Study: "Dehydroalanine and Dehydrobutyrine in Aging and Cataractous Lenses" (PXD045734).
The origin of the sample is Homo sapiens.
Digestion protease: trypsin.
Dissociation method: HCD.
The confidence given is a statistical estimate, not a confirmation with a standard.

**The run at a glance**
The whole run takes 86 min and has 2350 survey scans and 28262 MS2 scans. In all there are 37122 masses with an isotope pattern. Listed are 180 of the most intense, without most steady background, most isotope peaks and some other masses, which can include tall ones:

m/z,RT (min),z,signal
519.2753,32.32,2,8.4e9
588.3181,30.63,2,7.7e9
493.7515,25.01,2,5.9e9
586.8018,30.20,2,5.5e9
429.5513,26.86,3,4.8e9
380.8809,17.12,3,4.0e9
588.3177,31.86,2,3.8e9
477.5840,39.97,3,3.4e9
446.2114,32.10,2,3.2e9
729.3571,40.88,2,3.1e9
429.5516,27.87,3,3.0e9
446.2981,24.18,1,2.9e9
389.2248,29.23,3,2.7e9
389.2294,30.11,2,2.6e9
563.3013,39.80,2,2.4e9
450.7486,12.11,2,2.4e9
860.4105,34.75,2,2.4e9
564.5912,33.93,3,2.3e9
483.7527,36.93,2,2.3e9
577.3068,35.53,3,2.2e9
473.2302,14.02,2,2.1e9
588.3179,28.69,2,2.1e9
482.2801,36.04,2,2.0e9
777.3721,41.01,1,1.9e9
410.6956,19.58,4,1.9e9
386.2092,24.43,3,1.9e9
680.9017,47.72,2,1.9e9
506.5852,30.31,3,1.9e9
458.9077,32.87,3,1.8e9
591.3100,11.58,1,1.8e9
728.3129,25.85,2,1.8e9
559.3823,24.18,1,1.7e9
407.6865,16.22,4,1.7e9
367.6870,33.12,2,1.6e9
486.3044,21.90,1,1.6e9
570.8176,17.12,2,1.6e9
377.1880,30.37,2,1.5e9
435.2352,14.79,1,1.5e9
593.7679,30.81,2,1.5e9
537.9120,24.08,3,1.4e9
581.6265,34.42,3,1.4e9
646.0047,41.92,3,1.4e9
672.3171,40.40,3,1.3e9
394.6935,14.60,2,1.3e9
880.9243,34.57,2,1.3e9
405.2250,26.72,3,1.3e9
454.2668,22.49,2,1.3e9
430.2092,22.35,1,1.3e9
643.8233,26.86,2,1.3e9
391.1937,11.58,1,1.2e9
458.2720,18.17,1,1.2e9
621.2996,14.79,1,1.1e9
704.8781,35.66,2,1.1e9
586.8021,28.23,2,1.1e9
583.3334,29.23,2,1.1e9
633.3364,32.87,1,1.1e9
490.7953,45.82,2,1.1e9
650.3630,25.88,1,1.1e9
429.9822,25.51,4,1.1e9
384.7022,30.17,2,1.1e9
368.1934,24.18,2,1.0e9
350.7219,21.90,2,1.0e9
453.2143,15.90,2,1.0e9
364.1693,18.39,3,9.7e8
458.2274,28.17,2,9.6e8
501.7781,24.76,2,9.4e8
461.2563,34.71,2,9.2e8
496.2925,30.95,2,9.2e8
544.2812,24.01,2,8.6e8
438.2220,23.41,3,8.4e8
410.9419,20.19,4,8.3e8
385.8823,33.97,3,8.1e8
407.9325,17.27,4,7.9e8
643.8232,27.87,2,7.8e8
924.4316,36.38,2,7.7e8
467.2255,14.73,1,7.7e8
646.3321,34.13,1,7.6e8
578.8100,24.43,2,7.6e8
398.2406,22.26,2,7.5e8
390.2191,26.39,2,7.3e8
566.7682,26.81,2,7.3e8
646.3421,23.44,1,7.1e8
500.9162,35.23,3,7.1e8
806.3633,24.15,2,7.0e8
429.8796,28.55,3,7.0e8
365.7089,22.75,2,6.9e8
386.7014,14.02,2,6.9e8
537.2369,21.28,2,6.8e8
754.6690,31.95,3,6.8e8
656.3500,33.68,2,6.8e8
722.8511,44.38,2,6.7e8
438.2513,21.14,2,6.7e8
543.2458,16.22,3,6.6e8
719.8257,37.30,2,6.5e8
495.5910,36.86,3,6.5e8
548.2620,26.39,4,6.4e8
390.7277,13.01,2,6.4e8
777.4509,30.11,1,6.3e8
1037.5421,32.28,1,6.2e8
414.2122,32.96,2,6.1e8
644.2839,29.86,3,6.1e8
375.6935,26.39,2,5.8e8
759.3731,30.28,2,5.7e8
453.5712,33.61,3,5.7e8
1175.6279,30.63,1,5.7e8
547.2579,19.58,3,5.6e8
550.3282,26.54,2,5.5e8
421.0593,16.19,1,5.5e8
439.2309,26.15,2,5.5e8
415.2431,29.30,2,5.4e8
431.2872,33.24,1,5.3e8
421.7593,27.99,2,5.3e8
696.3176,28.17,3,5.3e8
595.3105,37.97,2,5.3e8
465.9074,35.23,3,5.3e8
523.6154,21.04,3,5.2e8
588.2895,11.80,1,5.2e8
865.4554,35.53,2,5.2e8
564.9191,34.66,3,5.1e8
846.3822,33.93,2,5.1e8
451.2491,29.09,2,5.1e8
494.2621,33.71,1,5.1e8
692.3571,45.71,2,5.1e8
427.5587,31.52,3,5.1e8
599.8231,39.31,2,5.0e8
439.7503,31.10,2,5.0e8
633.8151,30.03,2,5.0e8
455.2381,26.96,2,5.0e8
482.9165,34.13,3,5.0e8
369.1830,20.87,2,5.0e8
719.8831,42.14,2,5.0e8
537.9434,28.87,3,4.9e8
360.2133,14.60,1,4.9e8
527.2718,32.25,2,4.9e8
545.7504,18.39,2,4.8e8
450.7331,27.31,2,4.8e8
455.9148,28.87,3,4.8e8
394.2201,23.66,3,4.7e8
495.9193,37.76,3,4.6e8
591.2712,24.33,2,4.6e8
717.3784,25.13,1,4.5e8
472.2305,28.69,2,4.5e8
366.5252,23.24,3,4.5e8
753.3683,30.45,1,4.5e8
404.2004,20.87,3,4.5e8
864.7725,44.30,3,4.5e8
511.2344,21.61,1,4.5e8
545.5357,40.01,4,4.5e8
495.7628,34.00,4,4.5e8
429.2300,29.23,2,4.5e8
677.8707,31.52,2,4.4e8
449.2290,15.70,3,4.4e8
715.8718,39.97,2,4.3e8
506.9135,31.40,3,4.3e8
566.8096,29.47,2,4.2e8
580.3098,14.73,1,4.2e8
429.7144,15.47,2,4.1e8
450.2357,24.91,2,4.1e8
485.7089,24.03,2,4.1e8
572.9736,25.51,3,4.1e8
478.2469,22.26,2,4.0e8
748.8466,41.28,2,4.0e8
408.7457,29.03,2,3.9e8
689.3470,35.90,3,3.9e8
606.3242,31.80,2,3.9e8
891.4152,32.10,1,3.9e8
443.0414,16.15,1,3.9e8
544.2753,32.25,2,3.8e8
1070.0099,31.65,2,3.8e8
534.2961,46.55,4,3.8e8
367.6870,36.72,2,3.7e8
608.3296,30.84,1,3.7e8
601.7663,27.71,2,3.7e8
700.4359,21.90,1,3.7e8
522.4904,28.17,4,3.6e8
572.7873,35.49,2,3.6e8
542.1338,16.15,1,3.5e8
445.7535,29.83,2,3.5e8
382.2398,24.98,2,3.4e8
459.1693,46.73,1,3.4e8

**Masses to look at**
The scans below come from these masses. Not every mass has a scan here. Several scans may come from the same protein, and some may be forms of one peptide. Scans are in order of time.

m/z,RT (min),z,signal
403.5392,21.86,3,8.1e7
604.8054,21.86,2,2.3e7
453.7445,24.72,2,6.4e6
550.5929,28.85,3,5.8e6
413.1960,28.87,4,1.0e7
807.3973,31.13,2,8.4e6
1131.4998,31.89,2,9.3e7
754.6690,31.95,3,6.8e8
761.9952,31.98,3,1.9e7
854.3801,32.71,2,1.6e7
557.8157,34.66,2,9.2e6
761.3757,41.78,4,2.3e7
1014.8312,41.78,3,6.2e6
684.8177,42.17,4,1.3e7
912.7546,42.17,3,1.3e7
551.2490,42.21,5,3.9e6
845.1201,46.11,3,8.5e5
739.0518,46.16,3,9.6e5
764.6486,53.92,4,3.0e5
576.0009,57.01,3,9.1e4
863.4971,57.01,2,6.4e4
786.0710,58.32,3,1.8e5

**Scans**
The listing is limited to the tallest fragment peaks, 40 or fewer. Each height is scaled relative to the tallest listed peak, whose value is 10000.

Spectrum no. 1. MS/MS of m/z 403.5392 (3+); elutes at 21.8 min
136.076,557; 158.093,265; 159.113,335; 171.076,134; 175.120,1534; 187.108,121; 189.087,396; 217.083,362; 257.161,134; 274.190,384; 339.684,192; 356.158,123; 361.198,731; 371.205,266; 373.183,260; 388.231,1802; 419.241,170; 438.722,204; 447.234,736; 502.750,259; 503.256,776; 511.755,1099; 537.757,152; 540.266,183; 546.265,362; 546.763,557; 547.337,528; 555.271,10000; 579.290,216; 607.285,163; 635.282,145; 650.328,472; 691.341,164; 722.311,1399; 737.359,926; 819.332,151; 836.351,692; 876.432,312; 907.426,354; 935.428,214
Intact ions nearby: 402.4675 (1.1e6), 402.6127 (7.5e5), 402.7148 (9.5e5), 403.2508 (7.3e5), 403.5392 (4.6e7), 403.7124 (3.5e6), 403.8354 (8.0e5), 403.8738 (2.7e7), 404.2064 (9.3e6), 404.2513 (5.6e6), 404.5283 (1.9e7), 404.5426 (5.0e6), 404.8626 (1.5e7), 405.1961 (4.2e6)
Peak assignments:
y1-NH3: 158.093
a2: 159.113
y1: 175.120
b2: 187.108
int SE-CO: 189.087
int SE: 217.083
y2-NH3: 257.161
y2: 274.190
y3-NH3: 371.205
int SER: 373.183
y3: 388.231
y7-NH3^2: 438.722
y7^2: 447.234
y8-H2O^2: 502.750
y4: 503.256
y8^2: 511.755
y9-H2O^2: 546.265
y9-NH3^2: 546.763
y9^2: 555.271
y5: 650.328
y6: 737.359
y7-NH3: 876.432
a8: 907.426
b8: 935.428
Sequences that fit:
1. VSERSFDNVR (confident, 99%)
Source protein: Beta-crystallin A3 (CRYBA1, P05813)

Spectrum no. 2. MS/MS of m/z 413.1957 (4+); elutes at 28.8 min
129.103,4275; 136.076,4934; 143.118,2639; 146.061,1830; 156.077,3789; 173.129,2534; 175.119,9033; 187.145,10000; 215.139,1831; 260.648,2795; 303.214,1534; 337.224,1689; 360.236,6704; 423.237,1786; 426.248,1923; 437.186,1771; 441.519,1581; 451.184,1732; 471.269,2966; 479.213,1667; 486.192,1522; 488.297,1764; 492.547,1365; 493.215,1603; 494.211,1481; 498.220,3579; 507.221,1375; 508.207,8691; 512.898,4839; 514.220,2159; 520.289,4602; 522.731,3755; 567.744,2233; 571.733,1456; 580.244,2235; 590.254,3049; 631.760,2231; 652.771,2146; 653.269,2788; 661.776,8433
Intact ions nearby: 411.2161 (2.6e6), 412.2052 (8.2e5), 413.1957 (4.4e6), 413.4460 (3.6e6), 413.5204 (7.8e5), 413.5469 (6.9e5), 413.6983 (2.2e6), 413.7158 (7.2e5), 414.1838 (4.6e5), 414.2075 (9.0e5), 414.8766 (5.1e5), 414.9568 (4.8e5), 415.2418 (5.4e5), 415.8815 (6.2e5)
Peak assignments:
Y immonium: 136.076
y1: 175.119
a2: 187.145
b2: 215.139
y2: 303.214
y3: 360.236
y10^3: 441.519
y4-NH3: 471.269
y11^3: 479.213
y4: 488.297
y12^3: 512.898
y9-NH3^2: 571.733
y9^2: 580.244
y10-H2O^2: 652.771
y10-NH3^2: 653.269
y10^2: 661.776
Sequences that fit:
1. ITIYDQENFQGKR + a calcium ion in place of two protons (+37.947 Da) (site open) (probable, 90%)
Source protein: Beta-crystallin A3 (CRYBA1, P05813)

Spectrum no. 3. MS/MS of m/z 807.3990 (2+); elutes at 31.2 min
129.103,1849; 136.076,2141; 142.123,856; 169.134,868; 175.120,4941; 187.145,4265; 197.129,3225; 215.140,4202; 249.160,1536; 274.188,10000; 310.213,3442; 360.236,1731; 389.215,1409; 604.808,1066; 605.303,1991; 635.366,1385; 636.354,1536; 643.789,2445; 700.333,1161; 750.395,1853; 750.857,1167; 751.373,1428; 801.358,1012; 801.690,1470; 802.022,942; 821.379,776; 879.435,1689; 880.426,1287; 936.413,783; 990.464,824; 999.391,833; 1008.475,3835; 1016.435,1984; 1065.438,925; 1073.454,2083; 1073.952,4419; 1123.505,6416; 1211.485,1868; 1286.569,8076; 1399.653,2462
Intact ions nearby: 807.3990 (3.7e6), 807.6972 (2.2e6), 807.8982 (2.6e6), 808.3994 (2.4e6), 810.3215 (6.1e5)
Compared with scan 2, this peptide measures about 35.97 Da lighter. The peaks in common include that scan's b2, y1 and y3. Moved by the same mass, divided by the ion's charge: that scan's y10^2 to 643.789.
Peak assignments:
Y immonium: 136.076
y1: 175.120
a2: 187.145
b2-H2O: 197.129
b2: 215.140
b3-H2O: 310.213
y3: 360.236
y5: 635.366
y10^2: 643.789
y11^2: 700.333
y6: 750.395
y12^2: 750.857
y7: 879.435
y8-H2O: 990.464
y8: 1008.475
y9: 1123.505
y10: 1286.569
y11: 1399.653
Sequences that fit:
1. ITIYDQ(deam)EN(deam)FQGKR (likely, 65%)
2. ITIYDQ(deam)ENFQ(deam)GKR (unlikely, 25%)
3. ITIYDQEN(deam)FQ(deam)GKR (unlikely, 5%)
The site of the modification is ambiguous.
Source protein: Beta-crystallin A3 (CRYBA1, P05813)

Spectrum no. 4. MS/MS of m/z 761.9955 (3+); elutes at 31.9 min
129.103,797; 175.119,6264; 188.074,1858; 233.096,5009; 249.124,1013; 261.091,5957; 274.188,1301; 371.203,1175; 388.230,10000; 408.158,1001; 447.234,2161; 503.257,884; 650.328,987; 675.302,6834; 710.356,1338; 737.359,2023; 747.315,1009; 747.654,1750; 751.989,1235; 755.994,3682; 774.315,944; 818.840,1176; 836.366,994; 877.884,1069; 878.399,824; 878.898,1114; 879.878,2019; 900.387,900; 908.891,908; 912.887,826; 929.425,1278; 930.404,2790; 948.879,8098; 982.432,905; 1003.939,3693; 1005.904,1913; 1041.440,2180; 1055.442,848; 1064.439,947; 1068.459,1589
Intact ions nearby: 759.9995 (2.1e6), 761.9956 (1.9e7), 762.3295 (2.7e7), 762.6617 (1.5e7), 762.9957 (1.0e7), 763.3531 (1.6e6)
Peak assignments: -
Sequences that fit: unassigned

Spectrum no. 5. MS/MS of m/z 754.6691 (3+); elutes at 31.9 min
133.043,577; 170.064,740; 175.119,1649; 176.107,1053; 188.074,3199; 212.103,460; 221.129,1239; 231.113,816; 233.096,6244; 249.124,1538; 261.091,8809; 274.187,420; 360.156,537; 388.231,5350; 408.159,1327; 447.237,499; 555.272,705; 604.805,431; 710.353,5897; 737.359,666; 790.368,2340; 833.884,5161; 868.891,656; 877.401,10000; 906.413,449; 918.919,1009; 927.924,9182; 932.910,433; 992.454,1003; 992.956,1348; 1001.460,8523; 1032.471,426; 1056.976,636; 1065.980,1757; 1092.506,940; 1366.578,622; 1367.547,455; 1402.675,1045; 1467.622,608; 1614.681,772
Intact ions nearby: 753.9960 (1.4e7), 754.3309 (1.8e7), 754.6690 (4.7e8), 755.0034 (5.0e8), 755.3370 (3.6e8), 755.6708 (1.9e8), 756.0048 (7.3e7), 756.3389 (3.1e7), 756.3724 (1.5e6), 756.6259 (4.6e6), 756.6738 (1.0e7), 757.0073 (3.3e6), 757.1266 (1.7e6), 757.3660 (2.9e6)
Relative to scan 1, the neutral mass is about 1053.39 Da heavier. Shared peaks include scan 1's y1, y2, y3, y6, y7^2 and y9^2.
Peak assignments:
C(cam) immonium: 133.043
y1: 175.119
int PN: 212.103
int FT-CO: 221.129
int FT-H2O: 231.113
a2: 233.096
int FT: 249.124
b2: 261.091
y2: 274.187
y3: 388.231
b3: 408.159
y7^2: 447.237
y9^2: 555.272
y10^2: 604.805
y12^2: 710.353
y6: 737.359
y13^2: 790.368
y14^2: 833.884
y15-NH3^2: 868.891
y15^2: 877.401
y16-H2O^2: 918.919
y16^2: 927.924
y17-H2O^2: 992.454
y17-H2O^2 M+1: 992.956
y17^2: 1001.460
y18-H2O^2: 1056.976
y18^2: 1065.980
y9-NH3: 1092.506
y12-NH3: 1402.675
Sequences that fit:
1. MEFTSSC(cam)PNVSERSFDNVR (confident, 99%)
Source protein: Beta-crystallin A3 (CRYBA1, P05813)

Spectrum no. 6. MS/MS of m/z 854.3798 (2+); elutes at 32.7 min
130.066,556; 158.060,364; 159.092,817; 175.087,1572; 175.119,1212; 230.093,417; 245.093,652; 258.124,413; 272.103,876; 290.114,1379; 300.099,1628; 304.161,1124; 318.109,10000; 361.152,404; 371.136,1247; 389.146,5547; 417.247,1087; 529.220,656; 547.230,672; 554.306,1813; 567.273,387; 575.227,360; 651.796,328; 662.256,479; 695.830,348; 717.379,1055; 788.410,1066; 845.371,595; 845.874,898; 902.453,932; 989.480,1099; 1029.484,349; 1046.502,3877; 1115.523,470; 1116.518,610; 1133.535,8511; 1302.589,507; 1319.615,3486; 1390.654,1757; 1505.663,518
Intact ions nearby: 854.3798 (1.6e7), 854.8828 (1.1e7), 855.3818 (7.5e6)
Peak assignments:
W immonium: 159.092
a1: 175.087
y1: 175.119
int AW: 258.124
a2: 290.114
b2-H2O: 300.099
y2: 304.161
b2: 318.109
a3: 361.152
b3-H2O: 371.136
b3: 389.146
y3: 417.247
a4: 547.230
y4: 554.306
y10^2: 567.273
b4: 575.227
y11-NH3^2: 651.796
b5: 662.256
y12^2: 695.830
y6: 788.410
precursor-H2O^2: 845.371
precursor-NH3^2: 845.874
y7: 902.453
y8: 989.480
y9-NH3: 1029.484
y9: 1046.502
y10-H2O: 1115.523
y10-NH3: 1116.518
y10: 1133.535
y11-NH3: 1302.589
y11: 1319.615
y12: 1390.654
Sequences that fit:
1. W(ox)DAWSGSNAYHIER (likely, 75%)
Source protein: Beta-crystallin A3 (CRYBA1, P05813), if the peptide is right

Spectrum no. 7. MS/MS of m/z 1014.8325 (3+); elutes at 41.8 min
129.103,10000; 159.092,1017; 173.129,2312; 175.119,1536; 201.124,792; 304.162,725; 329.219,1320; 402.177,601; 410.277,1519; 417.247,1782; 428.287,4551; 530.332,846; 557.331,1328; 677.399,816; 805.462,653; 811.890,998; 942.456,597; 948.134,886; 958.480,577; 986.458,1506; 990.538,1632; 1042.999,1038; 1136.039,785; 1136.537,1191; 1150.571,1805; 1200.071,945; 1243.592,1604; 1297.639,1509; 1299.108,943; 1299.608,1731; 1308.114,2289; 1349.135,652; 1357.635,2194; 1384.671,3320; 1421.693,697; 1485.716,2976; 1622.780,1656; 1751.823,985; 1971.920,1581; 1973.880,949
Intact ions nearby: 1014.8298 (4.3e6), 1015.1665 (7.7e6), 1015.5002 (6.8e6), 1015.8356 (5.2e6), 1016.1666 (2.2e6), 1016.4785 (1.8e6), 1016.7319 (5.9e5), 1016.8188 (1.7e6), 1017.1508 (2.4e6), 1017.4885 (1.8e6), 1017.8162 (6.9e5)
Peak assignments:
W immonium: 159.092
a2: 173.129
y1: 175.119
b2: 201.124
y2: 304.162
b3: 329.219
int SGAW: 402.177
b4-H2O: 410.277
y3: 417.247
b4: 428.287
y4: 530.332
b5: 557.331
y5: 677.399
y6: 805.462
y13^2: 811.890
y24^3: 948.134
y16^2: 986.458
y8: 990.538
y17^2: 1042.999
y18^2: 1136.039
y18^2 M+1: 1136.537
y9: 1150.571
y20^2: 1200.071
y21^2: 1243.592
y10: 1297.639
y22-H2O^2: 1299.108
y22-H2O^2 M+1: 1299.608
y22^2: 1308.114
y23-NH3^2: 1349.135
y23^2: 1357.635
y11: 1384.671
y24^2: 1421.693
y12: 1485.716
y13: 1622.780
y14: 1751.823
y16: 1971.920
Sequences that fit:
1. SLKVESGAWIGYEHTSFC(cam)GQQFILER (confident, 99%)
Source protein: Beta-crystallin A3 (CRYBA1, P05813)

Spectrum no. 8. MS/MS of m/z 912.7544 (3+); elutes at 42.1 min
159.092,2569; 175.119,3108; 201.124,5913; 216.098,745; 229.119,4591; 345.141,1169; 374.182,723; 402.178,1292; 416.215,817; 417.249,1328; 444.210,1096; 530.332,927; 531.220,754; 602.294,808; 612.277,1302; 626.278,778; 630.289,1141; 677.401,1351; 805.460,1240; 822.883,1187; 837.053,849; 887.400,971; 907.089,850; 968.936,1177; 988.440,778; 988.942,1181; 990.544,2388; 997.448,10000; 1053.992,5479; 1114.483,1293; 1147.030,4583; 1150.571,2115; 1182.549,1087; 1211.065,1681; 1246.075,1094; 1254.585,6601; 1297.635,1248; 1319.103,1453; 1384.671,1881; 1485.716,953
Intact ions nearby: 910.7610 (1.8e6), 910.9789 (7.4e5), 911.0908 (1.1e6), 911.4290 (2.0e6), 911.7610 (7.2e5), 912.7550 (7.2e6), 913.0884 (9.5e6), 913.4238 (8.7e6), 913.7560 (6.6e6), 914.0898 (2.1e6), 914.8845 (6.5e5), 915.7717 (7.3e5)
Against scan 7, the neutral mass is about 306.23 Da lighter. Recurring here: scan 7's y4, y5, y6, y8, y9, y10, y11 and y12.
Peak assignments:
W immonium: 159.092
y1: 175.119
a2: 201.124
int SGA: 216.098
b2: 229.119
int ESGA: 345.141
int SGAW: 402.178
a5: 416.215
y3: 417.249
b5: 444.210
y4: 530.332
a6: 602.294
b6-H2O: 612.277
b11^2: 626.278
b6: 630.289
y5: 677.401
y6: 805.460
y14^2: 887.400
precursor-NH3^3: 907.089
y15^2: 968.936
y16-H2O^2: 988.440
y16-NH3^2: 988.942
y8: 990.544
y16^2: 997.448
y17^2: 1053.992
b10: 1114.483
y18^2: 1147.030
y9: 1150.571
y19^2: 1182.549
y20^2: 1211.065
y21^2: 1254.585
y10: 1297.635
y22^2: 1319.103
y11: 1384.671
y12: 1485.716
Sequences that fit:
1. VESGAWIGYEHTSFC(cam)GQQFILER plus a sodium ion in place of a proton (+21.982 Da), site not determined (probable, 90%)
Source protein: Beta-crystallin A3 (CRYBA1, P05813)

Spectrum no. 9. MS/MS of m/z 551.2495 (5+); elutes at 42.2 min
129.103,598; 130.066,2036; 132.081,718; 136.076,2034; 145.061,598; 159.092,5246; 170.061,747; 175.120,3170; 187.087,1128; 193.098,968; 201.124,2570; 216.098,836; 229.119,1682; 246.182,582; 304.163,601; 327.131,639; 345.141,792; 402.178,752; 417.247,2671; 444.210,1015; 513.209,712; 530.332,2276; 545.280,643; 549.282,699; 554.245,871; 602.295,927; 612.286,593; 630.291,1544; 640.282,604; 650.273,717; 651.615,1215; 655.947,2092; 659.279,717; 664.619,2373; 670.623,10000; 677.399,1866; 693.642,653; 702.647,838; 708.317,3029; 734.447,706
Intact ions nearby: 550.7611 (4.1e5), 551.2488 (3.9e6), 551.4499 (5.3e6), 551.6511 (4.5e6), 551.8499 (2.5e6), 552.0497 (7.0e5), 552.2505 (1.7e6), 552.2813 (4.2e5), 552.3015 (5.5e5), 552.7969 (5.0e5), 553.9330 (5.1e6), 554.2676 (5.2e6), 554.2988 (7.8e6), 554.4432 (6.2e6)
Peak assignments:
Y immonium: 136.076
int SG: 145.061
W immonium: 159.092
y1: 175.120
a2: 201.124
int SGA: 216.098
b2: 229.119
y2: 304.163
int ESGA: 345.141
int SGAW: 402.178
y3: 417.247
b5: 444.210
y4: 530.332
a6: 602.295
b6: 630.291
y15^3: 651.615
y16^3: 670.623
y5: 677.399
y17^3: 708.317
Sequences that fit:
1. VESGAWIGYEHTSFC(cam)GQQFILER and a calcium ion in place of two protons (+37.947 Da), position not fixed by the fragments (possible, 40%)
Source protein: Beta-crystallin A3 (CRYBA1, P05813), if the peptide is right

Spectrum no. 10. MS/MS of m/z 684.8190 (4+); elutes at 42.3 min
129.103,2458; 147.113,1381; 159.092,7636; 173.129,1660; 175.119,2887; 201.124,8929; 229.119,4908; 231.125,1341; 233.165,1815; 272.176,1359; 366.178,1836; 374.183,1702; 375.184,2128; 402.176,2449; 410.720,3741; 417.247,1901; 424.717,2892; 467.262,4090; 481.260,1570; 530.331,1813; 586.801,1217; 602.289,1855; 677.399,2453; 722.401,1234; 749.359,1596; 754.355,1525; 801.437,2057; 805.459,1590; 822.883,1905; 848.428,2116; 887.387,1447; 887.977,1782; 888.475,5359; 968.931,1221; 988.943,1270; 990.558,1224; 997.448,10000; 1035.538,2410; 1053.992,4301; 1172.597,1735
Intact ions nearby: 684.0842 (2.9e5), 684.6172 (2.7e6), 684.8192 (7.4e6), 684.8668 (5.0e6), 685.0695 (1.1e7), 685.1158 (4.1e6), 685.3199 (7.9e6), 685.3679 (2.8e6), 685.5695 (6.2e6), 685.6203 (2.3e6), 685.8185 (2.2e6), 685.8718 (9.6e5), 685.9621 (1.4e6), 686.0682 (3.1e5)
Same neutral mass and time as scan 8, whose y4, y5, y6, y8, y14^2, y15^2, y16^2 and y17^2 are here too. So it is probably the same peptide, though this scan can't settle it alone.
Peak assignments: -
Sequences that fit: unidentified

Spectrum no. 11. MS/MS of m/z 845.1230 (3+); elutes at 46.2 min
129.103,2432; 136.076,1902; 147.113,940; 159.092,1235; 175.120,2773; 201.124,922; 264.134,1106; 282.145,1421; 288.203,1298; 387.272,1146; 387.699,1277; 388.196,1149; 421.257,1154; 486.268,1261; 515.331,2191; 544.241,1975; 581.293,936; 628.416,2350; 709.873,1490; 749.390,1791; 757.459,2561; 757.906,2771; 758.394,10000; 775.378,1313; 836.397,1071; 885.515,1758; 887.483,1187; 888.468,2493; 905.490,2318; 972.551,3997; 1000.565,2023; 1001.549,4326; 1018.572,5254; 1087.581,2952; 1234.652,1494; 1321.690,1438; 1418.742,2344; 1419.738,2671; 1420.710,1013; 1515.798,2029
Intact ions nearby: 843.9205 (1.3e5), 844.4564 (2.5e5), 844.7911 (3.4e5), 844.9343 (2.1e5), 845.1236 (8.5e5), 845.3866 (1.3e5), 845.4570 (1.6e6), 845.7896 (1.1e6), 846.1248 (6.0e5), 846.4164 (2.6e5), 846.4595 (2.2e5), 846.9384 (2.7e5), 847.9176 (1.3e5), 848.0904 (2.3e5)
Peak assignments:
y1: 175.120
int PPS-H2O: 264.134
int PPS: 282.145
y2: 288.203
y3: 387.272
b7-H2O^2: 387.699
b7-NH3^2: 388.196
int IHGL: 421.257
y4: 515.331
int PPSFN(deam): 544.241
b5-NH3: 581.293
y5: 628.416
y12^2: 709.873
y13-H2O^2: 749.390
y6: 757.459
y13^2: 758.394
b7-NH3: 775.378
y7: 885.515
b8-H2O: 887.483
b8-NH3: 888.468
b8: 905.490
y8: 972.551
b9-H2O: 1000.565
b9-NH3: 1001.549
b9: 1018.572
y9: 1087.581
y10: 1234.652
y11: 1321.690
y12: 1418.742
y12 M+1: 1419.738
y13: 1515.798
Sequences that fit:
1. QQLN(deam)IHGLLPPSFN(deam)SQEIQVLR (possible, 50%)
2. QQ(deam)LNIHGLLPPSFN(deam)SQEIQVLR (possible, 45%)
The site of the modification is ambiguous.
Source protein: NADP-dependent malic enzyme (ME1, P48163)

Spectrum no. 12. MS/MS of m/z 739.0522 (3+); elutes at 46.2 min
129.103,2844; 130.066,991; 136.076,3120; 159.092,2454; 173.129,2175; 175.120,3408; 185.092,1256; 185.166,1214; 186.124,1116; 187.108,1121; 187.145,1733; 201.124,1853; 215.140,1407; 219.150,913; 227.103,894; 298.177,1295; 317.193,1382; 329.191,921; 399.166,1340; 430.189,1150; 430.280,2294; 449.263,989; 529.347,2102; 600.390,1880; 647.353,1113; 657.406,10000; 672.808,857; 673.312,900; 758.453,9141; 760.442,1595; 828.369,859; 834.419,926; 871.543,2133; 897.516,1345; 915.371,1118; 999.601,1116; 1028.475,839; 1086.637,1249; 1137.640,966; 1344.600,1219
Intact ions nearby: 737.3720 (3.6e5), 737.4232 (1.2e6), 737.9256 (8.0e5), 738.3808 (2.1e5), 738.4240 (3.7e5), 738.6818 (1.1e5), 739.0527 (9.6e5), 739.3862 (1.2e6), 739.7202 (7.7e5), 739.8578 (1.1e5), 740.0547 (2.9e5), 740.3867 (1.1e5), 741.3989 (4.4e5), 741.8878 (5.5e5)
Peak assignments:
W immonium: 159.092
int SI-CO: 173.129
y1: 175.120
b2: 186.124
int IT-CO: 187.145
int SI: 201.124
int IT: 215.140
y3: 317.193
int DPW: 399.166
b4: 430.189
y4: 430.280
y5: 529.347
y6: 600.390
y7: 657.406
b13^2: 672.808
b13^2 M+1: 673.312
y8: 758.453
y9: 871.543
b8: 915.371
y11: 999.601
b9: 1028.475
y12: 1086.637
b13: 1344.600
Sequences that fit:
1. GKEDPWN(deam)SITSGALTGAVLAAR (probable, 90%)
Source protein: Mitochondrial import inner membrane translocase subunit Tim17-B (TIMM17B, O60830)

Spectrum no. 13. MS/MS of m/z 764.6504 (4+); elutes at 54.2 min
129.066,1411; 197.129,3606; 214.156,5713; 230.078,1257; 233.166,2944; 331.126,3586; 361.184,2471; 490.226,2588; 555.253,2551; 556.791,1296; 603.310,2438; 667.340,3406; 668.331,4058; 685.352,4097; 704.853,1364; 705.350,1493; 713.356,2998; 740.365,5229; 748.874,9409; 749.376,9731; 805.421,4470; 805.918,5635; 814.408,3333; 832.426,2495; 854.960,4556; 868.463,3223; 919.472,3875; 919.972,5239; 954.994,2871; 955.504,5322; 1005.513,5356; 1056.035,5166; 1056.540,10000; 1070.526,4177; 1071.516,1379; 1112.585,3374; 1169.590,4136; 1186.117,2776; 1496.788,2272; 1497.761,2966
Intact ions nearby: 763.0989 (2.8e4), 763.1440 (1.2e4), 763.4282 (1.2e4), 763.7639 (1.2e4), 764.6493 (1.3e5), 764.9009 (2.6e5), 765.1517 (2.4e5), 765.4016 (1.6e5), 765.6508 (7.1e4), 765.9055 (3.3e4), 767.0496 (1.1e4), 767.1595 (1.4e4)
Peak assignments:
a2: 214.156
int DN: 230.078
int TDN: 331.126
y3: 361.184
y4: 490.226
y5: 603.310
b6-H2O: 667.340
b6-NH3: 668.331
b6: 685.352
y12-NH3^2: 704.853
y12-NH3^2 M+1: 705.350
y12^2: 713.356
y6: 740.365
y13^2: 748.874
y13^2 M+1: 749.376
y14^2: 805.421
y14^2 M+1: 805.918
b7-H2O: 814.408
b7: 832.426
y15^2: 854.960
y7: 868.463
y16^2: 919.472
y16^2 M+1: 919.972
y17^2: 954.994
y17^2 M+1: 955.504
y18^2: 1005.513
y19^2: 1056.035
y19^2 M+1: 1056.540
y9: 1070.526
y20^2: 1112.585
y10: 1169.590
y21^2: 1186.117
Sequences that fit:
1. QITDNIFLTTAEVIAQQVSDKHLEEGR (confident, 99%)
Source protein: NADP-dependent malic enzyme (ME1, P48163)

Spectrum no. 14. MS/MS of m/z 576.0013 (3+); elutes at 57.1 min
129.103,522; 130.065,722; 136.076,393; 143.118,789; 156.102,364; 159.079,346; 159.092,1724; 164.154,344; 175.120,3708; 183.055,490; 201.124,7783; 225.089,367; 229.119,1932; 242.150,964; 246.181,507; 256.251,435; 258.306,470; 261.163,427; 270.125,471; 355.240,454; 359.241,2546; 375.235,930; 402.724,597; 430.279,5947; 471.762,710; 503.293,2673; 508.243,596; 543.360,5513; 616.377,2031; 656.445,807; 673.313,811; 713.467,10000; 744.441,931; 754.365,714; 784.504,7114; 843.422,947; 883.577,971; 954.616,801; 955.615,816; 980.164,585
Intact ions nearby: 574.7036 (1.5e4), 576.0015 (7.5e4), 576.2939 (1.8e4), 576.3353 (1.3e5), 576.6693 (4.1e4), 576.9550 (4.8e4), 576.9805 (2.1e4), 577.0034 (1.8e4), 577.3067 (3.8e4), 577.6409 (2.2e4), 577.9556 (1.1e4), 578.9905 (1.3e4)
Peak assignments:
y1: 175.120
a2: 201.124
b2: 229.119
int IQ: 242.150
y3: 359.241
y4: 430.279
y5: 543.360
y6: 656.445
b7: 673.313
y7: 713.467
b8-H2O: 754.365
y8: 784.504
b9: 843.422
y9: 883.577
y10: 954.616
y10 M+1: 955.615
Sequences that fit:
1. DIQGTASVAVAGLLAALR (confident, 99%)
Source protein: NADP-dependent malic enzyme (ME1, P48163) (or a close relative)

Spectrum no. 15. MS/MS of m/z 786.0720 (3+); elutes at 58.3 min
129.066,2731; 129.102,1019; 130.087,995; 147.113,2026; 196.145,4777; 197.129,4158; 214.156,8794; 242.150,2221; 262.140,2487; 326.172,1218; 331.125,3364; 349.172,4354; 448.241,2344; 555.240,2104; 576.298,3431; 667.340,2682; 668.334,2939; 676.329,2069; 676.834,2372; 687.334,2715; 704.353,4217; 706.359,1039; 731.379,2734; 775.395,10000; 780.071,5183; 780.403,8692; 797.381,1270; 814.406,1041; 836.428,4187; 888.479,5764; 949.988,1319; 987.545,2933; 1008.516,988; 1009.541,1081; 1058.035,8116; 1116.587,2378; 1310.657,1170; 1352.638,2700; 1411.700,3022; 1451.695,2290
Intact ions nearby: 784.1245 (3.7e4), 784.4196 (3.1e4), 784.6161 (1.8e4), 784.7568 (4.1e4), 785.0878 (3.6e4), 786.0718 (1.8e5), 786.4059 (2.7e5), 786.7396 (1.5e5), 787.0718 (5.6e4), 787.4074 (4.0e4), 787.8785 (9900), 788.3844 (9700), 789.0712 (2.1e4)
Peak assignments:
y1-H2O: 129.102
y1-NH3: 130.087
y1: 147.113
a2: 214.156
b2: 242.150
y2: 262.140
b3-NH3: 326.172
int TDN: 331.125
y3: 349.172
y4: 448.241
b5-NH3: 555.240
y5: 576.298
b6-H2O: 667.340
b6-NH3: 668.334
y6-NH3: 687.334
y6: 704.353
y13^2: 706.359
y7: 775.395
precursor-H2O^3: 780.071
precursor-NH3^3: 780.403
b7-H2O: 814.406
y15^2: 836.428
y8: 888.479
y17^2: 949.988
y9: 987.545
y19^2: 1058.035
y12: 1310.657
b12-NH3: 1352.638
y13: 1411.700
b13-NH3: 1451.695
Sequences that fit:
1. QITDNIFLTTAEVIAQQVSDK, carrying a sodium ion in place of a proton (+21.982 Da) at an undetermined site (probable, 90%)
Source protein: NADP-dependent malic enzyme (ME1, P48163)

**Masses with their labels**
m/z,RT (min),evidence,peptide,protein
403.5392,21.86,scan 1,VSERSFDNVR,CRYBA1
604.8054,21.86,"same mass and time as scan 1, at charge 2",VSERSFDNVR,CRYBA1
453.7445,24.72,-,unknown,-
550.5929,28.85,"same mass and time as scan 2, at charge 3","ITIYDQENFQGKR and a calcium ion in place of two protons (+37.947 Da), position not fixed by the fragments",CRYBA1
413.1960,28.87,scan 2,"ITIYDQENFQGKR, carrying a calcium ion in place of two protons (+37.947 Da) at an undetermined site",CRYBA1
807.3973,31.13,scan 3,ITIYDQ(deam)EN(deam)FQGKR (site uncertain),CRYBA1
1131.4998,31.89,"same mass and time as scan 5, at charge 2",MEFTSSC(cam)PNVSERSFDNVR,CRYBA1
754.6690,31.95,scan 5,MEFTSSC(cam)PNVSERSFDNVR,CRYBA1
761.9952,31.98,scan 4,unknown,-
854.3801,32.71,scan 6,W(ox)DAWSGSNAYHIER (uncertain),"CRYBA1, if the peptide is right"
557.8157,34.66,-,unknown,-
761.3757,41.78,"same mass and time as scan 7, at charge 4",SLKVESGAWIGYEHTSFC(cam)GQQFILER,CRYBA1
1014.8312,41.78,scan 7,SLKVESGAWIGYEHTSFC(cam)GQQFILER,CRYBA1
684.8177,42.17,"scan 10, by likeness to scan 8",VESGAWIGYEHTSFC(cam)GQQFILER with a sodium ion in place of a proton (+21.982 Da) (unlocalised),CRYBA1
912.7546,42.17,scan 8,VESGAWIGYEHTSFC(cam)GQQFILER with a sodium ion in place of a proton (+21.982 Da); the site is not settled,CRYBA1
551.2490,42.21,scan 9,"VESGAWIGYEHTSFC(cam)GQQFILER and a calcium ion in place of two protons (+37.947 Da), position not fixed by the fragments (only a guess)","CRYBA1, if the peptide is right"
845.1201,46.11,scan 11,QQLN(deam)IHGLLPPSFN(deam)SQEIQVLR (site uncertain),ME1
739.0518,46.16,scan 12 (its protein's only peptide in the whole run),GKEDPWN(deam)SITSGALTGAVLAAR,TIMM17B (rests on one peptide)
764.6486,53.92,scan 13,QITDNIFLTTAEVIAQQVSDKHLEEGR,ME1
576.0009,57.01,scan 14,DIQGTASVAVAGLLAALR,ME1 (or a close relative)
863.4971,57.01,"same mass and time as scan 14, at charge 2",DIQGTASVAVAGLLAALR,ME1 (or a close relative)
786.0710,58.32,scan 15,QITDNIFLTTAEVIAQQVSDK with a sodium ion in place of a proton (+21.982 Da); the site is not settled,ME1

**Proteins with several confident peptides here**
- Scans 1, 2, 3, 5, 7 and 8: 5 peptides of Beta-crystallin A3 (CRYBA1, P05813). These scans cover residues 33-90 of its 215 residues. Scans 6 and 9 may belong here too.
- Scans 11, 13, 14 and 15: 4 peptides of NADP-dependent malic enzyme (ME1, P48163). These scans cover residues 36-57, 269-286 and 472-498 of its 572 residues. 1 of the peptides could also come from a close relative.